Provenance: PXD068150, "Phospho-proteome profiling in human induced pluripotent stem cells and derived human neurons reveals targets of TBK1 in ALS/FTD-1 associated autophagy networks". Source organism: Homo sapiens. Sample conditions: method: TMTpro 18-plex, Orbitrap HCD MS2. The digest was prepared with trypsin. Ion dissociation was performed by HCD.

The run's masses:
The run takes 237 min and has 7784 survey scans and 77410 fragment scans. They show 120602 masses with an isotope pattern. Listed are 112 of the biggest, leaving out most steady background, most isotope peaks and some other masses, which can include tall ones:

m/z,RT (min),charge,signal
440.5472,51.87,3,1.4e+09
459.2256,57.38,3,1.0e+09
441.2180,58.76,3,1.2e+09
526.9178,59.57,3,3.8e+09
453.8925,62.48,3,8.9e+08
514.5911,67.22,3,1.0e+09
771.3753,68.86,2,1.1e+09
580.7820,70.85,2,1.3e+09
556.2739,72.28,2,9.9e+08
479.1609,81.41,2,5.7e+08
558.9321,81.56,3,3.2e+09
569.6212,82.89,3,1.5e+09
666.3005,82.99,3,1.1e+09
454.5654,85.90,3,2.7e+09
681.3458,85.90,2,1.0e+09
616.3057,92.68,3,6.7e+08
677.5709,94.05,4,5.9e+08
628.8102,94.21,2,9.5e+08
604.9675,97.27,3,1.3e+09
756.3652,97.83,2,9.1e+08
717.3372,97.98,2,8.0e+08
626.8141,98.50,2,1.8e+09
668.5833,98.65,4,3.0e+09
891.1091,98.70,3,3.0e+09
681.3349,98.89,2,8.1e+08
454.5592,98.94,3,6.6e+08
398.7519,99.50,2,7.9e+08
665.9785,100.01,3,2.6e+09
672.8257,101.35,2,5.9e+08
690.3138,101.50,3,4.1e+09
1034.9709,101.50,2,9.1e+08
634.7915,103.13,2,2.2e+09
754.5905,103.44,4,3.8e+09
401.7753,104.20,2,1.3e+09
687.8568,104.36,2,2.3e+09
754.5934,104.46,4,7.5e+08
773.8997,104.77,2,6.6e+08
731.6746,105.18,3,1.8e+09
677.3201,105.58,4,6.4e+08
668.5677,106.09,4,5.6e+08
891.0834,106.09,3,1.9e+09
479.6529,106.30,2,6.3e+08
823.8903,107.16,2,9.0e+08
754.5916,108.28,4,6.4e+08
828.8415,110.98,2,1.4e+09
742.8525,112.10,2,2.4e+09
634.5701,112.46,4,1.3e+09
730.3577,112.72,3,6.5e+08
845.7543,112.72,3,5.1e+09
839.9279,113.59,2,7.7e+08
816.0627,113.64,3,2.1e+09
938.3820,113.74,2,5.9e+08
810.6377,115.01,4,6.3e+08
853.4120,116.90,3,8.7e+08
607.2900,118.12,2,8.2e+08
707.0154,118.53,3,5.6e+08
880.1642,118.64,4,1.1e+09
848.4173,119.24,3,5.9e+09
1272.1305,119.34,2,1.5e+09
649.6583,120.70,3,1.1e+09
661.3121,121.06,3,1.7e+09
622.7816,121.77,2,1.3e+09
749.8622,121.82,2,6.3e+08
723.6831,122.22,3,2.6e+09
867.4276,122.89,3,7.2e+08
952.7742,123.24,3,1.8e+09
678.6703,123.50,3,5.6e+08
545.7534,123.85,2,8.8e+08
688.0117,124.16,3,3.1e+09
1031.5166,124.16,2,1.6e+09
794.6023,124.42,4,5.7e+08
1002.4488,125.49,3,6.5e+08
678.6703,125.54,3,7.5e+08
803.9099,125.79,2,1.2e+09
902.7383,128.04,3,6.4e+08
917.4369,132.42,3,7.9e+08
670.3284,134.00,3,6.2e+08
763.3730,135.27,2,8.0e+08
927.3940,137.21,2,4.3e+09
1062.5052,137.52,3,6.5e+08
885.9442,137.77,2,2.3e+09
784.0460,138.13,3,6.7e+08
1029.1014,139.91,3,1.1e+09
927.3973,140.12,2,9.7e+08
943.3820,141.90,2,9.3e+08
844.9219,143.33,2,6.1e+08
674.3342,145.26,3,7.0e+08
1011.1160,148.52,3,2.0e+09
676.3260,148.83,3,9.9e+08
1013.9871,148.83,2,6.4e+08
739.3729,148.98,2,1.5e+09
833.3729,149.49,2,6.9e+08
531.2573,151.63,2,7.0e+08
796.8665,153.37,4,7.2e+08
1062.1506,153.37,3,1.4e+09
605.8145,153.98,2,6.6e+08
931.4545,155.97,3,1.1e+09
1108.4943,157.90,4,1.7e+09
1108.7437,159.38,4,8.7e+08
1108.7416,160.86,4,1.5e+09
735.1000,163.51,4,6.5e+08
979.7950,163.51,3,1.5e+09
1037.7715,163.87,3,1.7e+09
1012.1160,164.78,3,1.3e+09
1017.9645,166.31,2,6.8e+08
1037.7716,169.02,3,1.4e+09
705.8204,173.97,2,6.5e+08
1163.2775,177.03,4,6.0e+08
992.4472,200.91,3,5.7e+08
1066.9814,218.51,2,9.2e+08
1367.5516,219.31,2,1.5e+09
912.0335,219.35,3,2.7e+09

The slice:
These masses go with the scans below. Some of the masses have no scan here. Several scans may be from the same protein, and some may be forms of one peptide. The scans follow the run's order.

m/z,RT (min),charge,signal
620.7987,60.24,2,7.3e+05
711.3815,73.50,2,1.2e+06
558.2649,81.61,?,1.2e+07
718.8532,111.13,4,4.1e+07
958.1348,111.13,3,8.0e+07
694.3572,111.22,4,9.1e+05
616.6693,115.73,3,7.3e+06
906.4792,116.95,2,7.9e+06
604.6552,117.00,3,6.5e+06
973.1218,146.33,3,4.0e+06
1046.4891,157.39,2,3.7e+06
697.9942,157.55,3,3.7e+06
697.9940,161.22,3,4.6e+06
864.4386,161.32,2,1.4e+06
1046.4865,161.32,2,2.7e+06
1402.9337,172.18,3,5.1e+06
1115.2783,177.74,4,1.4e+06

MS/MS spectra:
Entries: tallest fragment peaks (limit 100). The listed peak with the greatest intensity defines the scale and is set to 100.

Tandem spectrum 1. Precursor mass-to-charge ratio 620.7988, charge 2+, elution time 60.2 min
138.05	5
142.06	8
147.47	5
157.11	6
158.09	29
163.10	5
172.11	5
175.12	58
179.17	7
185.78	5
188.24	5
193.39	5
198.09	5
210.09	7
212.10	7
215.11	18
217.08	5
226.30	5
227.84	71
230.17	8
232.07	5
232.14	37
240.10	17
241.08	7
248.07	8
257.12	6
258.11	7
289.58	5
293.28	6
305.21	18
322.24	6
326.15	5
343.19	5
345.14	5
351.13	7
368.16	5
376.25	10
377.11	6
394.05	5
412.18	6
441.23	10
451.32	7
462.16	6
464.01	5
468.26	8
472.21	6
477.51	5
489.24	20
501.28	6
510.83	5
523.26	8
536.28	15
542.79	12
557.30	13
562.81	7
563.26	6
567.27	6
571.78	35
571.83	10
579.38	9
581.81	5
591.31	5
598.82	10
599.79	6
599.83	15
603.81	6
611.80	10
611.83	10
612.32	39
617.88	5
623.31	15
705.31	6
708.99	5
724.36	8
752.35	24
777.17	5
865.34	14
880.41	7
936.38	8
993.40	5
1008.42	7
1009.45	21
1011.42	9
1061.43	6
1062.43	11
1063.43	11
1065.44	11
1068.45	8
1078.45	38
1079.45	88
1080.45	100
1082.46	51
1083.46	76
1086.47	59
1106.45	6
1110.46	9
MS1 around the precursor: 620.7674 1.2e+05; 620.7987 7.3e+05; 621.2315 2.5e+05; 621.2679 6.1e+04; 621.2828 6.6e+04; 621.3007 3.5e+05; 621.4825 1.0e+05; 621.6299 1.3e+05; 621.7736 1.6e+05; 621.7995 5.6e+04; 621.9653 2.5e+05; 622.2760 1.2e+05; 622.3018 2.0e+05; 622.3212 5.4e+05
Peak labels: y1+ +R 175.12; y2+ +G 232.14; y4+ +QE 489.24; y6+ +SE 705.31; y7+ +C[+57.0215] 865.34; b1+ +[+304.2071]-A 376.25; b2+ +C[+57.0215] 536.28; b3+ +S 623.31; b4+ +E 752.35; b5+ +Q 880.41; b6+ +E 1009.45; y1-H2O+ 157.11; y1-NH3+ 158.09; y2-NH3+ 215.11; y4-NH3+ 472.21; a4+ 724.36; prec-H2O++ 611.80; int. SEQ 345.14; int. C[+57.0215]SE 377.11; cleaved tag 305.21
Leading candidate: [+304.2071]-AC[+57.0215]SEQEGR
Assignment confidence: confident, 99%
Other candidates: nothing close
Protein: Syntaxin-16 (STX16, O14662)

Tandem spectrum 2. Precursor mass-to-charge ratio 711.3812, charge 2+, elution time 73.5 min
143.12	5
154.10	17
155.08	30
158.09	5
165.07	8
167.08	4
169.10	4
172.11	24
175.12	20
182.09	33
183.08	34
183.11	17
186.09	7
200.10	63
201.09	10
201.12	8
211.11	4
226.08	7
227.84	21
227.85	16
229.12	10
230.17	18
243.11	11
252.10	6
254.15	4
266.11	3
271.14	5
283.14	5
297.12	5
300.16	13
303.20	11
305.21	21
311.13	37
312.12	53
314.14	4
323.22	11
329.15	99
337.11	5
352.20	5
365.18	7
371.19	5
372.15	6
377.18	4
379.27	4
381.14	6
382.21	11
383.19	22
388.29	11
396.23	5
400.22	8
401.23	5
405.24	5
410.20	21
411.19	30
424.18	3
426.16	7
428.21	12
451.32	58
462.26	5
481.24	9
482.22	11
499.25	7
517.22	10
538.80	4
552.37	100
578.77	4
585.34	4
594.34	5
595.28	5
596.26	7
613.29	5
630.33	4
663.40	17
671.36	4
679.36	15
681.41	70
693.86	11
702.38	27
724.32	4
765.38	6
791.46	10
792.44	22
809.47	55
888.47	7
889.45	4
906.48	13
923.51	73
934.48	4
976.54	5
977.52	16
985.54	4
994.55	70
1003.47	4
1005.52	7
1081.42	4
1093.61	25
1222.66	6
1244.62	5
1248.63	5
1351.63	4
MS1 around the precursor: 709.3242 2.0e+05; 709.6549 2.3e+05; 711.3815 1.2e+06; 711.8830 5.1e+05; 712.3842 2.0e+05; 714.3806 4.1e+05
Peak labels: y1+ +K[+304.2071] 451.32; y2+ +T 552.37; y3+ +E 681.41; y4+ +Q 809.47; y5+ +N 923.51; y5++ 462.26; y6+ +A 994.55; y7+ +V 1093.61; y8+ +E 1222.66; b2+ +QA 200.10; b3+ +E 329.15; b4+ +V 428.21; b5+ +A 499.25; b6+ +N 613.29; y3-H2O+ 663.40; y4-H2O+ 791.46; y4-NH3+ 792.44; y5-NH3+ 906.48; y6-H2O+ 976.54; y6-NH3+ 977.52; y7-NH3++ 538.80; b2-H2O+ 182.09; b2-NH3+ 183.08; b3-H2O+ 311.13; b3-NH3+ 312.12; b4-H2O+ 410.20; b4-NH3+ 411.19; b5-H2O+ 481.24; b5-NH3+ 482.22; b6-H2O+ 595.28; b6-NH3+ 596.26; b7-NH3+ 724.32; a2+ 172.11; a4+ 400.22; prec-H2O++ 702.38; int. AN-CO 158.09; int. AN 186.09; int. AE 201.09; int. EV-CO 201.12; int. EV-H2O 211.11; int. EV 229.12; int. NQ 243.11; int. AEV 300.16; int. ANQ 314.14; int. AEVA 371.19; int. NQE 372.15; cleaved tag 305.21
Leading candidate: QAEVANQETK[+304.2071]
Assignment confidence: confident, 99%
Other candidates: nothing close
Protein: Non-histone chromosomal protein HMG-14 (HMGN1, P05114)

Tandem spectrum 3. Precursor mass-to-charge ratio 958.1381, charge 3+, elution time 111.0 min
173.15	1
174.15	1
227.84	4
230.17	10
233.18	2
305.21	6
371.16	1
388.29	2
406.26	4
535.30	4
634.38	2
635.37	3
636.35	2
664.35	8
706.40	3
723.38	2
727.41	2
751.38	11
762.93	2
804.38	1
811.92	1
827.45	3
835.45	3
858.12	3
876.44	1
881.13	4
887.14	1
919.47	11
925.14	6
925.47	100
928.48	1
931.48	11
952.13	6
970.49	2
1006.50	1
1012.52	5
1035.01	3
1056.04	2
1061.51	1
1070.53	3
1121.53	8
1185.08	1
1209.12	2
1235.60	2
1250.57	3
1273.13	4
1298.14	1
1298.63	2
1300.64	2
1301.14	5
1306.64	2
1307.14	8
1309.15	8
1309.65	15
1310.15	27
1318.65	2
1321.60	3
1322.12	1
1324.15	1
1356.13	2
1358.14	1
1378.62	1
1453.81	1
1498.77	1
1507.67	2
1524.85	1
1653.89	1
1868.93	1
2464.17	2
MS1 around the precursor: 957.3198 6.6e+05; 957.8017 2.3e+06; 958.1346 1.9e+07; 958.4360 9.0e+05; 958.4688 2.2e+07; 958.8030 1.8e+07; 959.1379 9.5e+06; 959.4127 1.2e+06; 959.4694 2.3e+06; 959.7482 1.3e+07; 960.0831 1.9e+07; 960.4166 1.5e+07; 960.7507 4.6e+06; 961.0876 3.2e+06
Peak labels: y4+ 804.38; y9++ 811.92; y10++ +E 876.44; y14++ 1061.51; b1+ +[+304.2071]-T 406.26; b2+ +E 535.30; b3+ +E 664.35; b4+ +S 751.38; b6+ +PA 919.47; b7+ +S 1006.50; b8+ +D 1121.53; b9+ +E 1250.57; b10+ +A 1321.60; b11+ +G 1378.62; b12+ +E 1507.67; b13++ +K[+304.2071] 970.49; b14++ +E 1035.01; b15++ +A 1070.53; y3-H3PO4+ 635.37; y4-H3PO4+ 706.40; y5-H3PO4+ 835.45; y6-H3PO4++ 634.38; y8-H3PO4+ 1453.81; y8-H3PO4++ 727.41; y9-H3PO4+ 1524.85; y9-H3PO4++ 762.93; y10-H3PO4+ 1653.89; y10-H3PO4++ 827.45; y12-H3PO4++ 928.48; y14-H3PO4++ 1012.52; y15-H3PO4++ 1056.04; y17-H3PO4++ 1185.08; a3+ 636.35; a4+ 723.38; prec-H3PO4+++ 925.47; prec-H2O+++ 952.13; int. PASD 371.16; cleaved tag 305.21
Leading candidate: [+304.2071]-TEESPASDEAGEK[+304.2071]EAK[+304.2071]S[+79.9663]D
Assignment confidence: confident, 99%
Other candidates: nothing close
Protein: Non-histone chromosomal protein HMG-14 (HMGN1, P05114)

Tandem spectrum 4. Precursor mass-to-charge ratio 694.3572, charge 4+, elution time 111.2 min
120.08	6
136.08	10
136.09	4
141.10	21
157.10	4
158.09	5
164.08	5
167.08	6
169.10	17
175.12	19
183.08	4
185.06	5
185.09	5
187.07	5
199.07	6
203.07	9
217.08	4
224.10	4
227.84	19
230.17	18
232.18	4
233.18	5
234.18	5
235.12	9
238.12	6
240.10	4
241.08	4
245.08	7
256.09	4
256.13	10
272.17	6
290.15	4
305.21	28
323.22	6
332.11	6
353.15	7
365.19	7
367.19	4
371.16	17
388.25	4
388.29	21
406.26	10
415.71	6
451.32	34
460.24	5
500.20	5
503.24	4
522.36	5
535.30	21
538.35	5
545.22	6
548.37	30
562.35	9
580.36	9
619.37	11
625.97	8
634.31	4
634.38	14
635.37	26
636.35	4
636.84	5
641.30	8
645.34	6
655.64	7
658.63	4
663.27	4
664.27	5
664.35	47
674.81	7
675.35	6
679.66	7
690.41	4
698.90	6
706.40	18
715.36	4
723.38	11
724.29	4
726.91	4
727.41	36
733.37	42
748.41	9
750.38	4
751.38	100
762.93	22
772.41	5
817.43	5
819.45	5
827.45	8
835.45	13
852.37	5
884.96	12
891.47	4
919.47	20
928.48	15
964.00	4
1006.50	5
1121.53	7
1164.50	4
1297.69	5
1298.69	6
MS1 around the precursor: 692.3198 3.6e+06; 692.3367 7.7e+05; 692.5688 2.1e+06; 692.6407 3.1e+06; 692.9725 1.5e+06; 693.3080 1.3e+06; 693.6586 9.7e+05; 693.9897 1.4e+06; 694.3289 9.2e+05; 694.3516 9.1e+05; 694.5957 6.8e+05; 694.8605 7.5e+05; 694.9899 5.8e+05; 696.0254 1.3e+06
Compared with scan 3, this peptide measures about 97.99 Da lighter. Recurring here: that scan's b1+, b2+, b3+, b4+, b6+, b7+ and b8+. Moved by the same mass, divided by the ion's charge: that scan's y4+ to 706.40, y9++ to 762.93, y10++ to 827.45.
Peak labels: y2+ +S[-18.0106]D 203.07; y3+ +K[+304.2071] 635.37; y4+ +A 706.40; y5+ +E 835.45; y6++ +K[+304.2071] 634.38; y7++ +E 698.90; y8++ +G 727.41; y9++ +A 762.93; y10++ +E 827.45; y11++ +D 884.96; y12++ +S 928.48; y13++ +A 964.00; y14+++ +P 675.35; b1+ +[+304.2071]-T 406.26; b2+ +E 535.30; b3+ +E 664.35; b4+ +S 751.38; b6+ +PA 919.47; b7+ +S 1006.50; b8+ +D 1121.53; y2-H2O+ 185.06; y5-H2O+ 817.43; b4-H2O+ 733.37; a3+ 636.35; a4+ 723.38; a6+ 891.47; int. PA-CO 141.10; int. SP-CO 157.10; int. SP-H2O 167.08; int. PA 169.10; int. SP 185.09; int. GE 187.07; int. ES-H2O 199.07; int. ES 217.08; int. SPA-H2O 238.12; int. DE 245.08; int. SPA 256.13; int. SDE 332.11; int. PASD 371.16; int. PASDE 500.20; int. EK[+304.2071] 562.35; int. GEK[+304.2071] 619.37; int. AGEK[+304.2071] 690.41; int. GEK[+304.2071]E 748.41; cleaved tag 305.21
Leading candidate: [+304.2071]-TEESPASDEAGEK[+304.2071]EAK[+304.2071]S[-18.0106]D
Assignment confidence: fairly confident, 85%
Other candidates: [+304.2071]-TEESPASDEAGEK[+304.2071]EAK[+304.2071]SD[-18.0106] (doubtful, 5%)
The fragments leave the site open.
Protein: Non-histone chromosomal protein HMG-14 (HMGN1, P05114)

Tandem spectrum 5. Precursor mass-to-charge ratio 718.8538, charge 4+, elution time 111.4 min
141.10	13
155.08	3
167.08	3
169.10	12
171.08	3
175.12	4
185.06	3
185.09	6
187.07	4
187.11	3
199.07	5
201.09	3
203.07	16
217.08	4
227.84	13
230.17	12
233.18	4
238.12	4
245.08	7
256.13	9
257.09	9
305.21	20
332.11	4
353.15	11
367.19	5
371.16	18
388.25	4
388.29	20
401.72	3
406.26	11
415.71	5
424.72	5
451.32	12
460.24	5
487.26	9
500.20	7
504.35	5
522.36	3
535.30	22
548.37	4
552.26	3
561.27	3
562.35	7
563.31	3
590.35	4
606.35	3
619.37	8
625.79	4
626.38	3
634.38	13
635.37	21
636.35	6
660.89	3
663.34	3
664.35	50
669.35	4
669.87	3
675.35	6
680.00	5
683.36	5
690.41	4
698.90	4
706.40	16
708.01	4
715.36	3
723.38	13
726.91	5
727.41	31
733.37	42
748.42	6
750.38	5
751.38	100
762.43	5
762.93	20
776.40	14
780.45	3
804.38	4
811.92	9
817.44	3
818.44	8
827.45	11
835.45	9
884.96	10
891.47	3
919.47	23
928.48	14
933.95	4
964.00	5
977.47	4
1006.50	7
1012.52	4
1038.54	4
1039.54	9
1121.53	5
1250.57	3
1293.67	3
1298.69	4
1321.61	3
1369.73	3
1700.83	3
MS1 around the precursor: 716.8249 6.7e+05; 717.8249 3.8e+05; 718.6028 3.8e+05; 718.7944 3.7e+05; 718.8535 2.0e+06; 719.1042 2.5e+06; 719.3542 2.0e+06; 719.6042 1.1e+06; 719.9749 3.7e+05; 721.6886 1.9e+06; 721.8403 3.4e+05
The same neutral mass as scan 3, in a different charge state and at about the same time. The peaks in common include that scan's b4+, b6+, b7+, b8+, b9+, b10+, y4+ and y9++.
Peak labels: y4+ 804.38; y6++ +K[+304.2071]E 683.36; y8++ +GE 776.40; y9++ +A 811.92; y11++ +DE 933.95; y12++ +S 977.47; y14+++ +PA 708.01; b1+ +[+304.2071]-T 406.26; b2+ +E 535.30; b3+ +E 664.35; b4+ +S 751.38; b6+ +PA 919.47; b7+ +S 1006.50; b8+ +D 1121.53; b9+ +E 1250.57; b10+ +A 1321.61; y2-H3PO4+ 203.07; y3-H3PO4+ 635.37; y4-H3PO4+ 706.40; y5-H3PO4+ 835.45; y6-H3PO4++ 634.38; y7-H3PO4++ 698.90; y8-H3PO4++ 727.41; y9-H3PO4++ 762.93; y10-H3PO4++ 827.45; y11-H3PO4++ 884.96; y12-H3PO4++ 928.48; y13-H3PO4++ 964.00; y14-H3PO4++ 1012.52; b4-H2O+ 733.37; a3+ 636.35; a4+ 723.38; a6+ 891.47; int. PA-CO 141.10; int. SP-H2O 167.08; int. PA 169.10; int. SP 185.09; int. GE 187.07; int. ES-H2O 199.07; int. EA 201.09; int. ES 217.08; int. SPA-H2O 238.12; int. DE 245.08; int. SPA 256.13; int. SDE 332.11; int. PASD 371.16; int. PASDE 500.20; int. AK[+304.2071] 504.35; int. EK[+304.2071] 562.35; int. GEK[+304.2071] 619.37; int. AGEK[+304.2071] 690.41; int. GEK[+304.2071]E 748.42; int. EK[+304.2071]EA 762.43; cleaved tag 305.21
Leading candidate: [+304.2071]-TEESPASDEAGEK[+304.2071]EAK[+304.2071]S[+79.9663]D
Assignment confidence: confident, 99%
Other candidates: nothing close
Protein: Non-histone chromosomal protein HMG-14 (HMGN1, P05114)

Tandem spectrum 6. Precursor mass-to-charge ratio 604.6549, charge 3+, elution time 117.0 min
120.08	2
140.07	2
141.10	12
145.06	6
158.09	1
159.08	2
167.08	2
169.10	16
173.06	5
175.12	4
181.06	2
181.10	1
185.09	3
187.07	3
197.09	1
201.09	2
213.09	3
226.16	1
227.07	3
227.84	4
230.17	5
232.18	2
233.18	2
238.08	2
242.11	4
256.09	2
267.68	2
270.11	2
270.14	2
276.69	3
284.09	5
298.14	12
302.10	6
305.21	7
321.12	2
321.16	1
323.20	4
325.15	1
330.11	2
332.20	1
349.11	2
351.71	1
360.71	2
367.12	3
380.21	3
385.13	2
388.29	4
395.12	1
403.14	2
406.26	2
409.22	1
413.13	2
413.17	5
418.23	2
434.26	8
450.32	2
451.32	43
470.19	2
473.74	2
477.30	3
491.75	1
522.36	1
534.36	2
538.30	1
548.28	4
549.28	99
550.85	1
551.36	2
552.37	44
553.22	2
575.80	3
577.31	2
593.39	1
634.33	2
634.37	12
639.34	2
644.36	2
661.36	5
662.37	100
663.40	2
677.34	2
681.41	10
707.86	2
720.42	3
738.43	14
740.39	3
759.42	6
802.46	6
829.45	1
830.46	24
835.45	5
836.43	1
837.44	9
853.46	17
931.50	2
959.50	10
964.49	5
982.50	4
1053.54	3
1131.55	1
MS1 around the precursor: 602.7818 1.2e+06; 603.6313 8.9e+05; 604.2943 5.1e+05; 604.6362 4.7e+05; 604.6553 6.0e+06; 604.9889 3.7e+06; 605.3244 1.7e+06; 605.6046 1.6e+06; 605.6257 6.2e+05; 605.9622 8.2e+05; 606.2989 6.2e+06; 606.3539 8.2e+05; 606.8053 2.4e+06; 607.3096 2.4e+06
Peak labels: y1+ +K[+304.2071] 451.32; y1++ 226.16; y2+ +T 552.37; y2++ 276.69; y3+ +E 681.41; y4+ +G 738.43; y5+ +N[+0.9840] 853.46; y6+ +E 982.50; y6++ 491.75; y7+ +A 1053.54; y8++ +P 575.80; b1+ +[+304.2071]-E 434.26; b2+ +D 549.28; b3+ +L 662.37; b4+ +P 759.42; b5+ +A 830.46; b6+ +E 959.50; b8+ +N[+0.9840]G 1131.55; y2-H2O+ 534.36; y2-H2O++ 267.68; y3-H2O+ 663.40; y3-H2O++ 332.20; y4-H2O+ 720.42; y4-H2O++ 360.71; y5-H2O+ 835.45; y5-NH3+ 836.43; y5-H2O++ 418.23; y6-H2O+ 964.49; b3-H2O+ 644.36; a1+ 406.26; a3+ 634.37; a5+ 802.46; a6+ 931.50; int. PA-CO 141.10; int. N[+0.9840]G-CO 145.06; int. GE-CO 159.08; int. PA 169.10; int. N[+0.9840]G 173.06; int. GE 187.07; int. AE 201.09; int. EN[+0.9840]G-H2O 284.09; int. PAE 298.14; int. EN[+0.9840]G 302.10; int. N[+0.9840]GET 403.14; int. PAEN[+0.9840] 413.17; int. PAEN[+0.9840]G 470.19; cleaved tag 305.21
Leading candidate: [+304.2071]-EDLPAEN[+0.9840]GETK[+304.2071]
Assignment confidence: confident, 99%
Other candidates: nothing close
Protein: Non-histone chromosomal protein HMG-14 (HMGN1, P05114)

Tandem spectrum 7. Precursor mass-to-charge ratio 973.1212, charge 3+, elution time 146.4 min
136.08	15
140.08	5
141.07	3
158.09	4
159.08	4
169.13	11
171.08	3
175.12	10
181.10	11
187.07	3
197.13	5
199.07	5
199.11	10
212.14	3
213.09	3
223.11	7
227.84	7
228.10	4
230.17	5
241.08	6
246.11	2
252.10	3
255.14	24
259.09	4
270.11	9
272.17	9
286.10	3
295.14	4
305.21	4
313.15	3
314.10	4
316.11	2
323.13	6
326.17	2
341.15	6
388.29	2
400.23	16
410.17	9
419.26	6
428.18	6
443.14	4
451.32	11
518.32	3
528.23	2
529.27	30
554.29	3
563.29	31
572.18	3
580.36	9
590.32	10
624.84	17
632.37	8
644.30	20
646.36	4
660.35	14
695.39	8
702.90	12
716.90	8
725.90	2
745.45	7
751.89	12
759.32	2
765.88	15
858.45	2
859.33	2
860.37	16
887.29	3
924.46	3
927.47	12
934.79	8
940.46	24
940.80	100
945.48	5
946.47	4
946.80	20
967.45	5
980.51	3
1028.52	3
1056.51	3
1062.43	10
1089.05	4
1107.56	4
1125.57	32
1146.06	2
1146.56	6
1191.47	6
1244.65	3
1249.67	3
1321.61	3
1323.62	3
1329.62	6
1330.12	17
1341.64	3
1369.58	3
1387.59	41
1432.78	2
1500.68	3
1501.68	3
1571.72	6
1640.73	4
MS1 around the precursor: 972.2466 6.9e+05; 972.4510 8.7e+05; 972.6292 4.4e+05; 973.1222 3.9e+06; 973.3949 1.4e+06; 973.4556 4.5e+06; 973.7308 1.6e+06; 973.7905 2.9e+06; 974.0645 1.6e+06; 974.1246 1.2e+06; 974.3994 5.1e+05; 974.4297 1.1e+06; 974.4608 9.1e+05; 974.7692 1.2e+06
Peak labels: y1+ +R 175.12; y2+ +P 272.17; y4+ +GA 400.23; y5+ +E 529.27; y6+ +D 644.30; y7+ +D 759.32; y8+ +T 860.37; y10+ +SD 1062.43; y11+ +E 1191.47; y13+ +PV 1387.59; y14+ +I 1500.68; y15+ +A 1571.72; b1+ +[+304.2071]-N 419.26; b2+ +V 518.32; b3+ +N 632.37; b4+ +I 745.45; b7++ +YRD 590.32; b10++ +S[+79.9663]AI 765.88; y1-NH3+ 158.09; y2-NH3+ 255.14; y13-H2O+ 1369.58; y16-H3PO4+ 1640.73; b8-NH3+ 1329.62; b8-H3PO4++ 624.84; b9-H3PO4++ 660.35; b10-H3PO4+ 1432.78; b10-H3PO4++ 716.90; b15-H3PO4++ 980.51; b18-H3PO4++ 1146.06; prec-H3PO4+++ 940.46; prec-NH3+++ 967.45; int. EG-CO 159.08; int. PV-CO 169.13; int. EG 187.07; int. PV 197.13; int. PVE 326.17; int. PVESD 528.23; imm. Y 136.08; cleaved tag 305.21; b18-H3PO4++ isotope 1146.56; y14+ isotope 1501.68
Leading candidate: [+304.2071]-NVNIYRDS[+79.9663]AIPVESDTDDEGAPR
Assignment confidence: confident, 99%
Other candidates: nothing close
Protein: 60S ribosomal export protein NMD3 (NMD3, Q96D46)

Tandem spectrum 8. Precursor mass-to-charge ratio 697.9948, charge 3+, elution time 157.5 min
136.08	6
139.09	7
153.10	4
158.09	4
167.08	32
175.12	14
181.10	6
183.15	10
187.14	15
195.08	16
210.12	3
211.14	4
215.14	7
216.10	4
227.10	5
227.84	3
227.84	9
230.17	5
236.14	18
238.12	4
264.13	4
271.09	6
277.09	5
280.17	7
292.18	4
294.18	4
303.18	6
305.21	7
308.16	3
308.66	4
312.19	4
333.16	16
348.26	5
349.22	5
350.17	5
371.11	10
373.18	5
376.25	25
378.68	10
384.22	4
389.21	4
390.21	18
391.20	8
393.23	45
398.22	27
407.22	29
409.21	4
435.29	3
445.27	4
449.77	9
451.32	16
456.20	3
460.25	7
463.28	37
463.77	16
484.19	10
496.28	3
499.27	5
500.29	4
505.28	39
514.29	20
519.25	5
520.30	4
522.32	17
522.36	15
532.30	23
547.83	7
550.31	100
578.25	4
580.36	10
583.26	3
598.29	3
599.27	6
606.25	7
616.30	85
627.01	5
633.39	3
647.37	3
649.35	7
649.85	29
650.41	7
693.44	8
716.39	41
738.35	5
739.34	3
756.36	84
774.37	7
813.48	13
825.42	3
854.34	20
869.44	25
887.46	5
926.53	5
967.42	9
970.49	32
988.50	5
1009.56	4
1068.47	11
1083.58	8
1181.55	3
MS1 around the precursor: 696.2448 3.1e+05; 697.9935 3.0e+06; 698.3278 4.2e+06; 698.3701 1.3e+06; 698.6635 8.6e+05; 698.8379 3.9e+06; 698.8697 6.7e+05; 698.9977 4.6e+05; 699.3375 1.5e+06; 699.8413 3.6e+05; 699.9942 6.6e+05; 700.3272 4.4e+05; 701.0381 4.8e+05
Peak labels: y1+ +R 175.12; y2+ +Q 303.18; y3+ +S 390.21; y4+ +E 519.25; y5+ +P 616.30; y5++ 308.66; y7+ +GT[+79.9663] 854.34; y8+ +I 967.42; y9+ +T 1068.47; y10+ +L 1181.55; b1+ +[+304.2071]-A 376.25; b2+ +S 463.28; b3+ +S 550.31; b4+ +P 647.37; y1-NH3+ 158.09; y3-NH3+ 373.18; y5-H2O+ 598.29; y5-NH3+ 599.27; y6-H3PO4++ 350.17; y7-H3PO4+ 756.36; y7-H3PO4++ 378.68; y8-H3PO4+ 869.44; y9-H3PO4+ 970.49; y10-H3PO4+ 1083.58; b2-H2O+ 445.27; b3-H2O+ 532.30; b5-H3PO4+ 716.39; b7-H3PO4+ 926.53; a1+ 348.26; a2+ 435.29; a3+ 522.32; int. PL-CO 183.15; int. LT-CO 187.14; int. PL 211.14; int. LT 215.14; int. SQ 216.10; int. PE 227.10; int. PLT-H2O 294.18; int. PLT 312.19; cleaved tag 305.21
Leading candidate: [+304.2071]-ASSPS[+79.9663]PLTIGT[+79.9663]PESQR
Assignment confidence: confident, 99%
Other candidates: nothing close
Protein: mRNA-decapping enzyme 1A (DCP1A, Q9NPI6)

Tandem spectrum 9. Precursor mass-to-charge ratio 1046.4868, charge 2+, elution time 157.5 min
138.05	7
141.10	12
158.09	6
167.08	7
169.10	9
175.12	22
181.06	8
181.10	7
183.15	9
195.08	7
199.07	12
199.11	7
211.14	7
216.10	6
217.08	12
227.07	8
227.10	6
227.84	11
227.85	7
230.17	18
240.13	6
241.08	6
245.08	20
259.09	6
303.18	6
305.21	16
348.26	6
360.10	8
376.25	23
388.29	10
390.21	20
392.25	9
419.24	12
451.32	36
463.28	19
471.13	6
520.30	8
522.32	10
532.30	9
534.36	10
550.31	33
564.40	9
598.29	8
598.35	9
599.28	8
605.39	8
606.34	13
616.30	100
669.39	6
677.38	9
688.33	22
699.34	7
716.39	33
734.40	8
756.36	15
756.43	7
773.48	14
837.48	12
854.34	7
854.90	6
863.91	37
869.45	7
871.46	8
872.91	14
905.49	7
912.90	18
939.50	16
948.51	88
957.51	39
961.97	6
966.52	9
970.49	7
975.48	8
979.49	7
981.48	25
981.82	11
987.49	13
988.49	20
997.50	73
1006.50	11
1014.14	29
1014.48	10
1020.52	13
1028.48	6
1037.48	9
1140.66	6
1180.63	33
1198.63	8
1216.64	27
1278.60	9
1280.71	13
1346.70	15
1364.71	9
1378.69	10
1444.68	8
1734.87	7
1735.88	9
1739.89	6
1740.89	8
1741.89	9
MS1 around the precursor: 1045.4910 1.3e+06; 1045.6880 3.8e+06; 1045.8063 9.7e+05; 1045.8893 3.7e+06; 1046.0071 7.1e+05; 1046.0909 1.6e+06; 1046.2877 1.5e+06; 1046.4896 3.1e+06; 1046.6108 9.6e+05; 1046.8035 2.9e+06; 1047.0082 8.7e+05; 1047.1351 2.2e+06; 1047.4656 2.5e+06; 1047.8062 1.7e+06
The same neutral mass as scan 8, in a different charge state and at about the same time. Shared peaks include that scan's b1+, b2+, b3+, y1+, y2+, y3+, y5+ and y7+.
Peak labels: y1+ +R 175.12; y2+ +Q 303.18; y3+ +S 390.21; y5+ +PE 616.30; y7+ +GT[+79.9663] 854.34; y11+ 1278.60; b1+ +[+304.2071]-A 376.25; b2+ +S 463.28; b3+ +S 550.31; y1-NH3+ 158.09; y5-H2O+ 598.29; y5-NH3+ 599.28; y6-H3PO4+ 699.34; y7-H3PO4+ 756.36; y8-H3PO4+ 869.45; y9-H3PO4+ 970.49; y11-H3PO4+ 1180.63; y13-H3PO4+ 1444.68; b3-H2O+ 532.30; b5-H3PO4+ 716.39; b9-H3PO4+ 1140.66; b11-H3PO4+ 1378.69; a1+ 348.26; a3+ 522.32; prec-H3PO4++ 997.50; prec-H2O++ 1037.48; cleaved tag 305.21
Leading candidate: [+304.2071]-ASSPS[+79.9663]PLTIGT[+79.9663]PESQR
Assignment confidence: fairly confident, 95%
Other candidates: [+304.2071]-ASS[+79.9663]PSPLTIGT[+79.9663]PESQR (doubtful, 5%)
The fragments leave the site open.
Protein: mRNA-decapping enzyme 1A (DCP1A, Q9NPI6)

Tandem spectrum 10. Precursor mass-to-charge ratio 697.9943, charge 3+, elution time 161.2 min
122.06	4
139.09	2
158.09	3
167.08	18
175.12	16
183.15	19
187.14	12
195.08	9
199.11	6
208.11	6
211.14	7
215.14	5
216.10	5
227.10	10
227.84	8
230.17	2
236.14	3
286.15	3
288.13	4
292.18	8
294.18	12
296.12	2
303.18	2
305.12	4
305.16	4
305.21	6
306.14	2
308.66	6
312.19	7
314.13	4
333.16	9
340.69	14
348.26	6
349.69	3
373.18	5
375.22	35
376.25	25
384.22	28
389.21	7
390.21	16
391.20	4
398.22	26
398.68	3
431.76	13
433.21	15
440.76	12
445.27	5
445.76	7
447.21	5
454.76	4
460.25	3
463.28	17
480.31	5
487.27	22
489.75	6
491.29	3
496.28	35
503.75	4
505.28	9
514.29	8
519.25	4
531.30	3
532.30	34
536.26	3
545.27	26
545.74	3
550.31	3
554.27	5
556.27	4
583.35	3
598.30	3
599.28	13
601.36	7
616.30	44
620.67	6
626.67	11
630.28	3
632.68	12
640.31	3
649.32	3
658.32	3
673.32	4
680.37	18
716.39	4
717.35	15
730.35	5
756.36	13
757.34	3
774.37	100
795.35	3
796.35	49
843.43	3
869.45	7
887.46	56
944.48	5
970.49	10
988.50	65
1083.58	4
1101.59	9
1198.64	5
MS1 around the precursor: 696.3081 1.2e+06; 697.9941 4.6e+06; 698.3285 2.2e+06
Same precursor as scan 8, but 4 min later. A modification may sit on another residue here, which would move the fragments between the two sites. The peaks in common include that scan's b1+, b2+, y1+, y2+, y3+, y4+, y5+ and y5++.
Peak labels: y1+ +R 175.12; y2+ +Q 303.18; y3+ +S 390.21; y4+ +E 519.25; y5+ +P 616.30; y5++ 308.66; y6+ +T 717.35; y7+ +G 774.37; y8+ +I 887.46; y9+ +T 988.50; y10+ +L 1101.59; y11+ +P 1198.64; b1+ +[+304.2071]-A 376.25; b2+ +S 463.28; b3+ +S[+79.9663] 630.28; y1-NH3+ 158.09; y2-NH3+ 286.15; y3-NH3+ 373.18; y5-H2O+ 598.30; y5-NH3+ 599.28; y7-H2O+ 756.36; y7-NH3+ 757.34; y8-H2O+ 869.45; y9-H2O+ 970.49; y10-H2O+ 1083.58; b2-H2O+ 445.27; b3-H3PO4+ 532.30; b5-H3PO4+ 796.35; a1+ 348.26; int. PL-CO 183.15; int. LT-CO 187.14; int. TP 199.11; int. PL 211.14; int. LT 215.14; int. SQ 216.10; int. PE 227.10; int. PLT-H2O 294.18; int. PES-H2O 296.12; int. PLT 312.19; int. PES 314.13; cleaved tag 305.21
Leading candidate: [+304.2071]-ASS[+79.9663]PS[+79.9663]PLTIGTPESQR
Assignment confidence: confident, 98%
Other candidates: nothing close
Protein: mRNA-decapping enzyme 1A (DCP1A, Q9NPI6)

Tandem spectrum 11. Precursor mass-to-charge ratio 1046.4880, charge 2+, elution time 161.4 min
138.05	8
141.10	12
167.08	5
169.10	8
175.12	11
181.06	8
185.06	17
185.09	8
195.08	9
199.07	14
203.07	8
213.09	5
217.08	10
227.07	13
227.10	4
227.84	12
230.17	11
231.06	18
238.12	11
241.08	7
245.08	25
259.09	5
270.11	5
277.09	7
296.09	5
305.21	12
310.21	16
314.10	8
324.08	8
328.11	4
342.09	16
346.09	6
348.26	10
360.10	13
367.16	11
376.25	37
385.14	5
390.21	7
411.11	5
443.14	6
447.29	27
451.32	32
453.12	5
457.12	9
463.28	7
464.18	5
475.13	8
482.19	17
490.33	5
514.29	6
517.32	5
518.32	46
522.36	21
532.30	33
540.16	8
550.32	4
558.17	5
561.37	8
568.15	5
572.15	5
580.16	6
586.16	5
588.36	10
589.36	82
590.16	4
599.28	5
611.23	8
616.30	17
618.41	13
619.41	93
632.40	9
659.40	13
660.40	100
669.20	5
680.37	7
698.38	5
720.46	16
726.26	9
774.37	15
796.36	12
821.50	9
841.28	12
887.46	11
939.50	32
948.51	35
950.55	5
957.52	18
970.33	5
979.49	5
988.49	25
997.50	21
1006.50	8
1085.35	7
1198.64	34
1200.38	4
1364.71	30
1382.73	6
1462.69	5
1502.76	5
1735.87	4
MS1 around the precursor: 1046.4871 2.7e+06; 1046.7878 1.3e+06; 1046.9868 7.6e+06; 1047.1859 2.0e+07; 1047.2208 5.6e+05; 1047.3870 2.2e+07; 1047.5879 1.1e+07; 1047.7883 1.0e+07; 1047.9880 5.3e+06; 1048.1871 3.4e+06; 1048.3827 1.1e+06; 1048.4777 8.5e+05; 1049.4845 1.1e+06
The same neutral mass as scan 10, in a different charge state and at about the same time. Recurring here: scan 10's b2+, y1+, y3+, y5+, y7+, y8+, y9+ and y11+.
Peak labels: y1+ +R 175.12; y3+ +SQ 390.21; y5+ +PE 616.30; y7+ +GT 774.37; y8+ +I 887.46; y9+ +T 988.49; y11+ +PL 1198.64; y13+ +PS[+79.9663] 1462.69; b1+ +[+304.2071]-A 376.25; b2+ +S 463.28; y5-NH3+ 599.28; y13-H3PO4+ 1364.71; b3-H3PO4+ 532.30; b5-H3PO4+ 796.36; a1+ 348.26; prec-H3PO4++ 997.50; cleaved tag 305.21
Leading candidate: [+304.2071]-ASS[+79.9663]PS[+79.9663]PLTIGTPESQR
Assignment confidence: confident, 99%
Other candidates: nothing close
Protein: mRNA-decapping enzyme 1A (DCP1A, Q9NPI6)

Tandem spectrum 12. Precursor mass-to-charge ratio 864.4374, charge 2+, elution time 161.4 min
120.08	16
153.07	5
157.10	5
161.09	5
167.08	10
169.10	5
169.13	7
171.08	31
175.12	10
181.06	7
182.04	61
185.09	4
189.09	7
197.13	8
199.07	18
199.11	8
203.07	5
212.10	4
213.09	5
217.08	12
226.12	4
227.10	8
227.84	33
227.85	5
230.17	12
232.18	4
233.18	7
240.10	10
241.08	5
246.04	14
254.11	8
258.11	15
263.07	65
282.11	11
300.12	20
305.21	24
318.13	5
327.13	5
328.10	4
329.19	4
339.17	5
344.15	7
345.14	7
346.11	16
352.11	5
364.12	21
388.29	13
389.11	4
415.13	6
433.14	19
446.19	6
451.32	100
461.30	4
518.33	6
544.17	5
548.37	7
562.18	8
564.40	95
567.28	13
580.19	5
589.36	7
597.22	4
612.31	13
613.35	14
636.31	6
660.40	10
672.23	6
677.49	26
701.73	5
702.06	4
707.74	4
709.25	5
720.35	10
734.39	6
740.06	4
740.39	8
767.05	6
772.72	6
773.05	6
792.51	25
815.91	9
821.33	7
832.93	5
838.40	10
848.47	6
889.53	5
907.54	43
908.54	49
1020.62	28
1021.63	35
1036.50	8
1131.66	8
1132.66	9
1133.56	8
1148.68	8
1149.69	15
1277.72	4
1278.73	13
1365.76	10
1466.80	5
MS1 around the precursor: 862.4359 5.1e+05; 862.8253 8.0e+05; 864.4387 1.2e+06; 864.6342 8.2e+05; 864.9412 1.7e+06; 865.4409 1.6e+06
Peak labels: y1+ +K[+304.2071] 451.32; y2+ +L 564.40; y3+ +I 677.49; y4+ +D 792.51; y5+ +D 907.54; y6+ +L 1020.62; y7+ +Q 1148.68; y8+ +E 1277.72; b2+ +DM[+15.9949] 263.07; b3+ +T 364.12; b5+ +SE 580.19; b7+ +QL 821.33; y5-H2O+ 889.53; y7-NH3+ 1131.66; b2-CH4SO+ 199.07; b3-CH4SO+ 300.12; b3-H2O+ 346.11; b4-H2O+ 433.14; b5-H2O+ 562.18; int. TSE 318.13; int. SEQ-H2O 327.13; int. LDD 344.15; int. SEQ 345.14; int. TSEQ 446.19; cleaved tag 305.21; y6+ isotope 1021.63; y7-NH3+ isotope 1132.66
Leading candidate: DM[+15.9949]TSEQLDDILK[+304.2071]
Assignment confidence: confident, 99%
Other candidates: nothing close
Protein: Sodium/potassium-transporting ATPase subunit alpha-1 (ATP1A1, P05023)

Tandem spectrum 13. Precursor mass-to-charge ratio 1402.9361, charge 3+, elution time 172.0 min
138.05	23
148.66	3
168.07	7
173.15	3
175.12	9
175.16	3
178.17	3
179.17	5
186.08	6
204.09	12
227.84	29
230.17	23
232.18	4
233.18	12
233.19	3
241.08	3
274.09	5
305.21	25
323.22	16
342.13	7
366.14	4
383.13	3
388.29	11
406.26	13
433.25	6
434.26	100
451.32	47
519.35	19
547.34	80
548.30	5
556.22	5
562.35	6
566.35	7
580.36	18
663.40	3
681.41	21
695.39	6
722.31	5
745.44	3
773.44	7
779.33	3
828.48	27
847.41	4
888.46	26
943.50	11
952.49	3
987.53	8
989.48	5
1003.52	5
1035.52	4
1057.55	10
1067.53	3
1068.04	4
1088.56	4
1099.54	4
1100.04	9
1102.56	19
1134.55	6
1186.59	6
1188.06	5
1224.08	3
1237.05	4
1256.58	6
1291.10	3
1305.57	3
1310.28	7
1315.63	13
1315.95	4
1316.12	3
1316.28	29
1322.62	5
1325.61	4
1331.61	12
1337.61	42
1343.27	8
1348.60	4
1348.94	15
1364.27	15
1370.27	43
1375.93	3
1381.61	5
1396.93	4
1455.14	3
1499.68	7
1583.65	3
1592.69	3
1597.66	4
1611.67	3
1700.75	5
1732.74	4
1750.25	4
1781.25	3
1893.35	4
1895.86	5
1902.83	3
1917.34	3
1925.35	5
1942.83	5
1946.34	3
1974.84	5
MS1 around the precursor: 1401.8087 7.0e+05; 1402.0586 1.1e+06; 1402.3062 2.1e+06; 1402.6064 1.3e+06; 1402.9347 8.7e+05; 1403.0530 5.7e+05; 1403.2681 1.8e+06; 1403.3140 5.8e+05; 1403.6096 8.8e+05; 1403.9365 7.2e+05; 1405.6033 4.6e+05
Peak labels: y1+ +K[+304.2071] 451.32; y2+ +E 580.36; y3+ +T 681.41; y4+ +F 828.48; y5+ +D 943.50; y6+ +N 1057.55; y7+ +E 1186.59; y8+ +E 1315.63; y10+ +S[+79.9663]D 1597.66; b1+ +[+304.2071]-E 434.26; b2+ +I 547.34; b4+ +PE 773.44; b5+ +D 888.46; b6+ +V 987.53; b7+ +D 1102.56; b13++ 1099.54; y2-H2O+ 562.35; y3-H2O+ 663.40; y10-H3PO4+ 1499.68; y24-H3PO4++ 1781.25; a1+ 406.26; a2+ 519.35; a4+ 745.44; prec-NH3+++ 1396.93; int. PED 342.13; int. PEDVD 556.22; cleaved tag 305.21; b13++ isotope 1100.04
Leading candidate: [+304.2071]-EIPEDVDM[+15.9949]EEEK[+304.2071]ES[+79.9663]EDS[+79.9663]DEENDFTEK[+304.2071] selected as M+1
Assignment confidence: confident, 99%
Other candidates: nothing close
Protein: WD repeat-containing protein 75 (WDR75, Q8IWA0)

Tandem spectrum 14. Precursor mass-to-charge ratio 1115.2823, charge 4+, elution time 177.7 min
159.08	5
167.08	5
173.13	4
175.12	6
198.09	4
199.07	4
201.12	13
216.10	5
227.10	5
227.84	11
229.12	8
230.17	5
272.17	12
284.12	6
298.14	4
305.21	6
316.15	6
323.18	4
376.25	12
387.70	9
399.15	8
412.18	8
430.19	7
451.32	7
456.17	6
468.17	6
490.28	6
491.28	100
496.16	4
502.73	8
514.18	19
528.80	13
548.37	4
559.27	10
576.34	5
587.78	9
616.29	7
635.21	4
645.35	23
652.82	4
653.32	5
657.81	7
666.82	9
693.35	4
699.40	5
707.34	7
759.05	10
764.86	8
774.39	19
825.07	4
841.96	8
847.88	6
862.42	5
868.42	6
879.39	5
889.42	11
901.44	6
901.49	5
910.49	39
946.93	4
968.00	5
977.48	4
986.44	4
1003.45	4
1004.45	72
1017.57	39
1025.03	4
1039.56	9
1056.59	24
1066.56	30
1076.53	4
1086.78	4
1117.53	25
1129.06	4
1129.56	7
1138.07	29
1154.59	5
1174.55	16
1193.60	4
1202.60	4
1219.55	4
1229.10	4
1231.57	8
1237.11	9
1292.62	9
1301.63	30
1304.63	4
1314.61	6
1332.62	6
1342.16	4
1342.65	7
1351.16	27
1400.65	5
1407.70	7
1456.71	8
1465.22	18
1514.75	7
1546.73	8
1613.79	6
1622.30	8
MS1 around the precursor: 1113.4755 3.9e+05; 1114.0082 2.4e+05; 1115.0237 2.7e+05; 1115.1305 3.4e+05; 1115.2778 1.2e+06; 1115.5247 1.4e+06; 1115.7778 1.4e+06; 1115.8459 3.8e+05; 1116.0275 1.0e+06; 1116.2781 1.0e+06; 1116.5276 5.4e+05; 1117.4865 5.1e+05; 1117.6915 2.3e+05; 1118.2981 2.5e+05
Peak labels: y1+ +R 175.12; y2+ +P 272.17; y9+ 1056.59; y9++ 528.80; y12++ +LLD 699.40; y15++ +GVE 841.96; y16++ +H 910.49; y17++ +D 968.00; y18++ +N 1025.03; y20++ +PE 1138.07; y20+++ 759.05; y21++ +E 1202.60; b1+ +[+304.2071]-A 376.25; b2+ +D 491.28; b4+ +PG 645.35; b5+ +E 774.39; b6+ +D 889.42; b7+ +D 1004.45; b8+ +L 1117.53; b9+ +G 1174.55; b10+ +G 1231.57; b11+ +T 1332.62; b13+ +VD 1546.73; y9-NH3+ 1039.56; y10-NH3+ 1154.59; y16-H2O++ 901.49; y20-H2O++ 1129.06; y20-NH3++ 1129.56; y21-H2O++ 1193.60; y22-H3PO4++ 1237.11; y23-H3PO4++ 1301.63; y24-H3PO4++ 1351.16; y25-H3PO4++ 1407.70; y26-H3PO4++ 1465.22; y27-H3PO4++ 1514.75; y30-H3PO4++ 1622.30; b7-H2O+ 986.44; b11-H2O+ 1314.61; a11+ 1304.63; int. GT 159.08; int. TV-CO 173.13; int. GGT-H2O 198.09; int. TV 201.12; int. GGT 216.10; int. EP 227.10; int. DL 229.12; int. PGE 284.12; int. TVD-H2O 298.14; int. TVD 316.15; int. DPGE 399.15; int. PEND 456.17; int. PGEDD 514.18; cleaved tag 305.21
Leading candidate: [+304.2071]-ADPGEDDLGGTVDIVES[+79.9663]EPENDHGVELLDQNSSIRVPR
Assignment confidence: confident, 99%
Other candidates: nothing close
Protein: Zinc finger Y-chromosomal protein (ZFY, P08048) (or a close relative)

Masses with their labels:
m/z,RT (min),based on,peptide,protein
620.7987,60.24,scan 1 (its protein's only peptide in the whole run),[+304.2071]-AC[+57.0215]SEQEGR,STX16 (rests on one peptide)
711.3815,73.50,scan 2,QAEVANQETK[+304.2071],HMGN1
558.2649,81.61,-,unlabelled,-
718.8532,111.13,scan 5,[+304.2071]-TEESPASDEAGEK[+304.2071]EAK[+304.2071]S[+79.9663]D,HMGN1
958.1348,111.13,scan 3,[+304.2071]-TEESPASDEAGEK[+304.2071]EAK[+304.2071]S[+79.9663]D,HMGN1
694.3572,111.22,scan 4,[+304.2071]-TEESPASDEAGEK[+304.2071]EAK[+304.2071]S[-18.0106]D (site uncertain),HMGN1
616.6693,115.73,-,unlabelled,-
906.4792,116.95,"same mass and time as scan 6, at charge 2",[+304.2071]-EDLPAEN[+0.9840]GETK[+304.2071],HMGN1
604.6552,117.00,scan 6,[+304.2071]-EDLPAEN[+0.9840]GETK[+304.2071],HMGN1
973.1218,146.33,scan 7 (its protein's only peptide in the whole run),[+304.2071]-NVNIYRDS[+79.9663]AIPVESDTDDEGAPR,NMD3 (rests on one peptide)
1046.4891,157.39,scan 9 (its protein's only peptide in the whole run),[+304.2071]-ASSPS[+79.9663]PLTIGT[+79.9663]PESQR (site uncertain),DCP1A (rests on one peptide)
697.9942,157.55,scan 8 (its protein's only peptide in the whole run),[+304.2071]-ASSPS[+79.9663]PLTIGT[+79.9663]PESQR,DCP1A (rests on one peptide)
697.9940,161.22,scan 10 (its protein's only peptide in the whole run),[+304.2071]-ASS[+79.9663]PS[+79.9663]PLTIGTPESQR,DCP1A (rests on one peptide)
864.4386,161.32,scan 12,DM[+15.9949]TSEQLDDILK[+304.2071],ATP1A1
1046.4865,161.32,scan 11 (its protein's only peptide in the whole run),[+304.2071]-ASS[+79.9663]PS[+79.9663]PLTIGTPESQR,DCP1A (rests on one peptide)
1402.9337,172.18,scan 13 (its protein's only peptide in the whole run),[+304.2071]-EIPEDVDM[+15.9949]EEEK[+304.2071]ES[+79.9663]EDS[+79.9663]DEENDFTEK[+304.2071] selected as M+1,WDR75 (rests on one peptide)
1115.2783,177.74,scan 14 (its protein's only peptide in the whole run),[+304.2071]-ADPGEDDLGGTVDIVES[+79.9663]EPENDHGVELLDQNSSIRVPR,ZFY (or a close relative) (rests on one peptide)

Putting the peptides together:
- Scans 2, 3, 4, 5 and 6: 3 peptides of Non-histone chromosomal protein HMG-14 (HMGN1, P05114). These scans cover residues 62-100 of its 100 residues.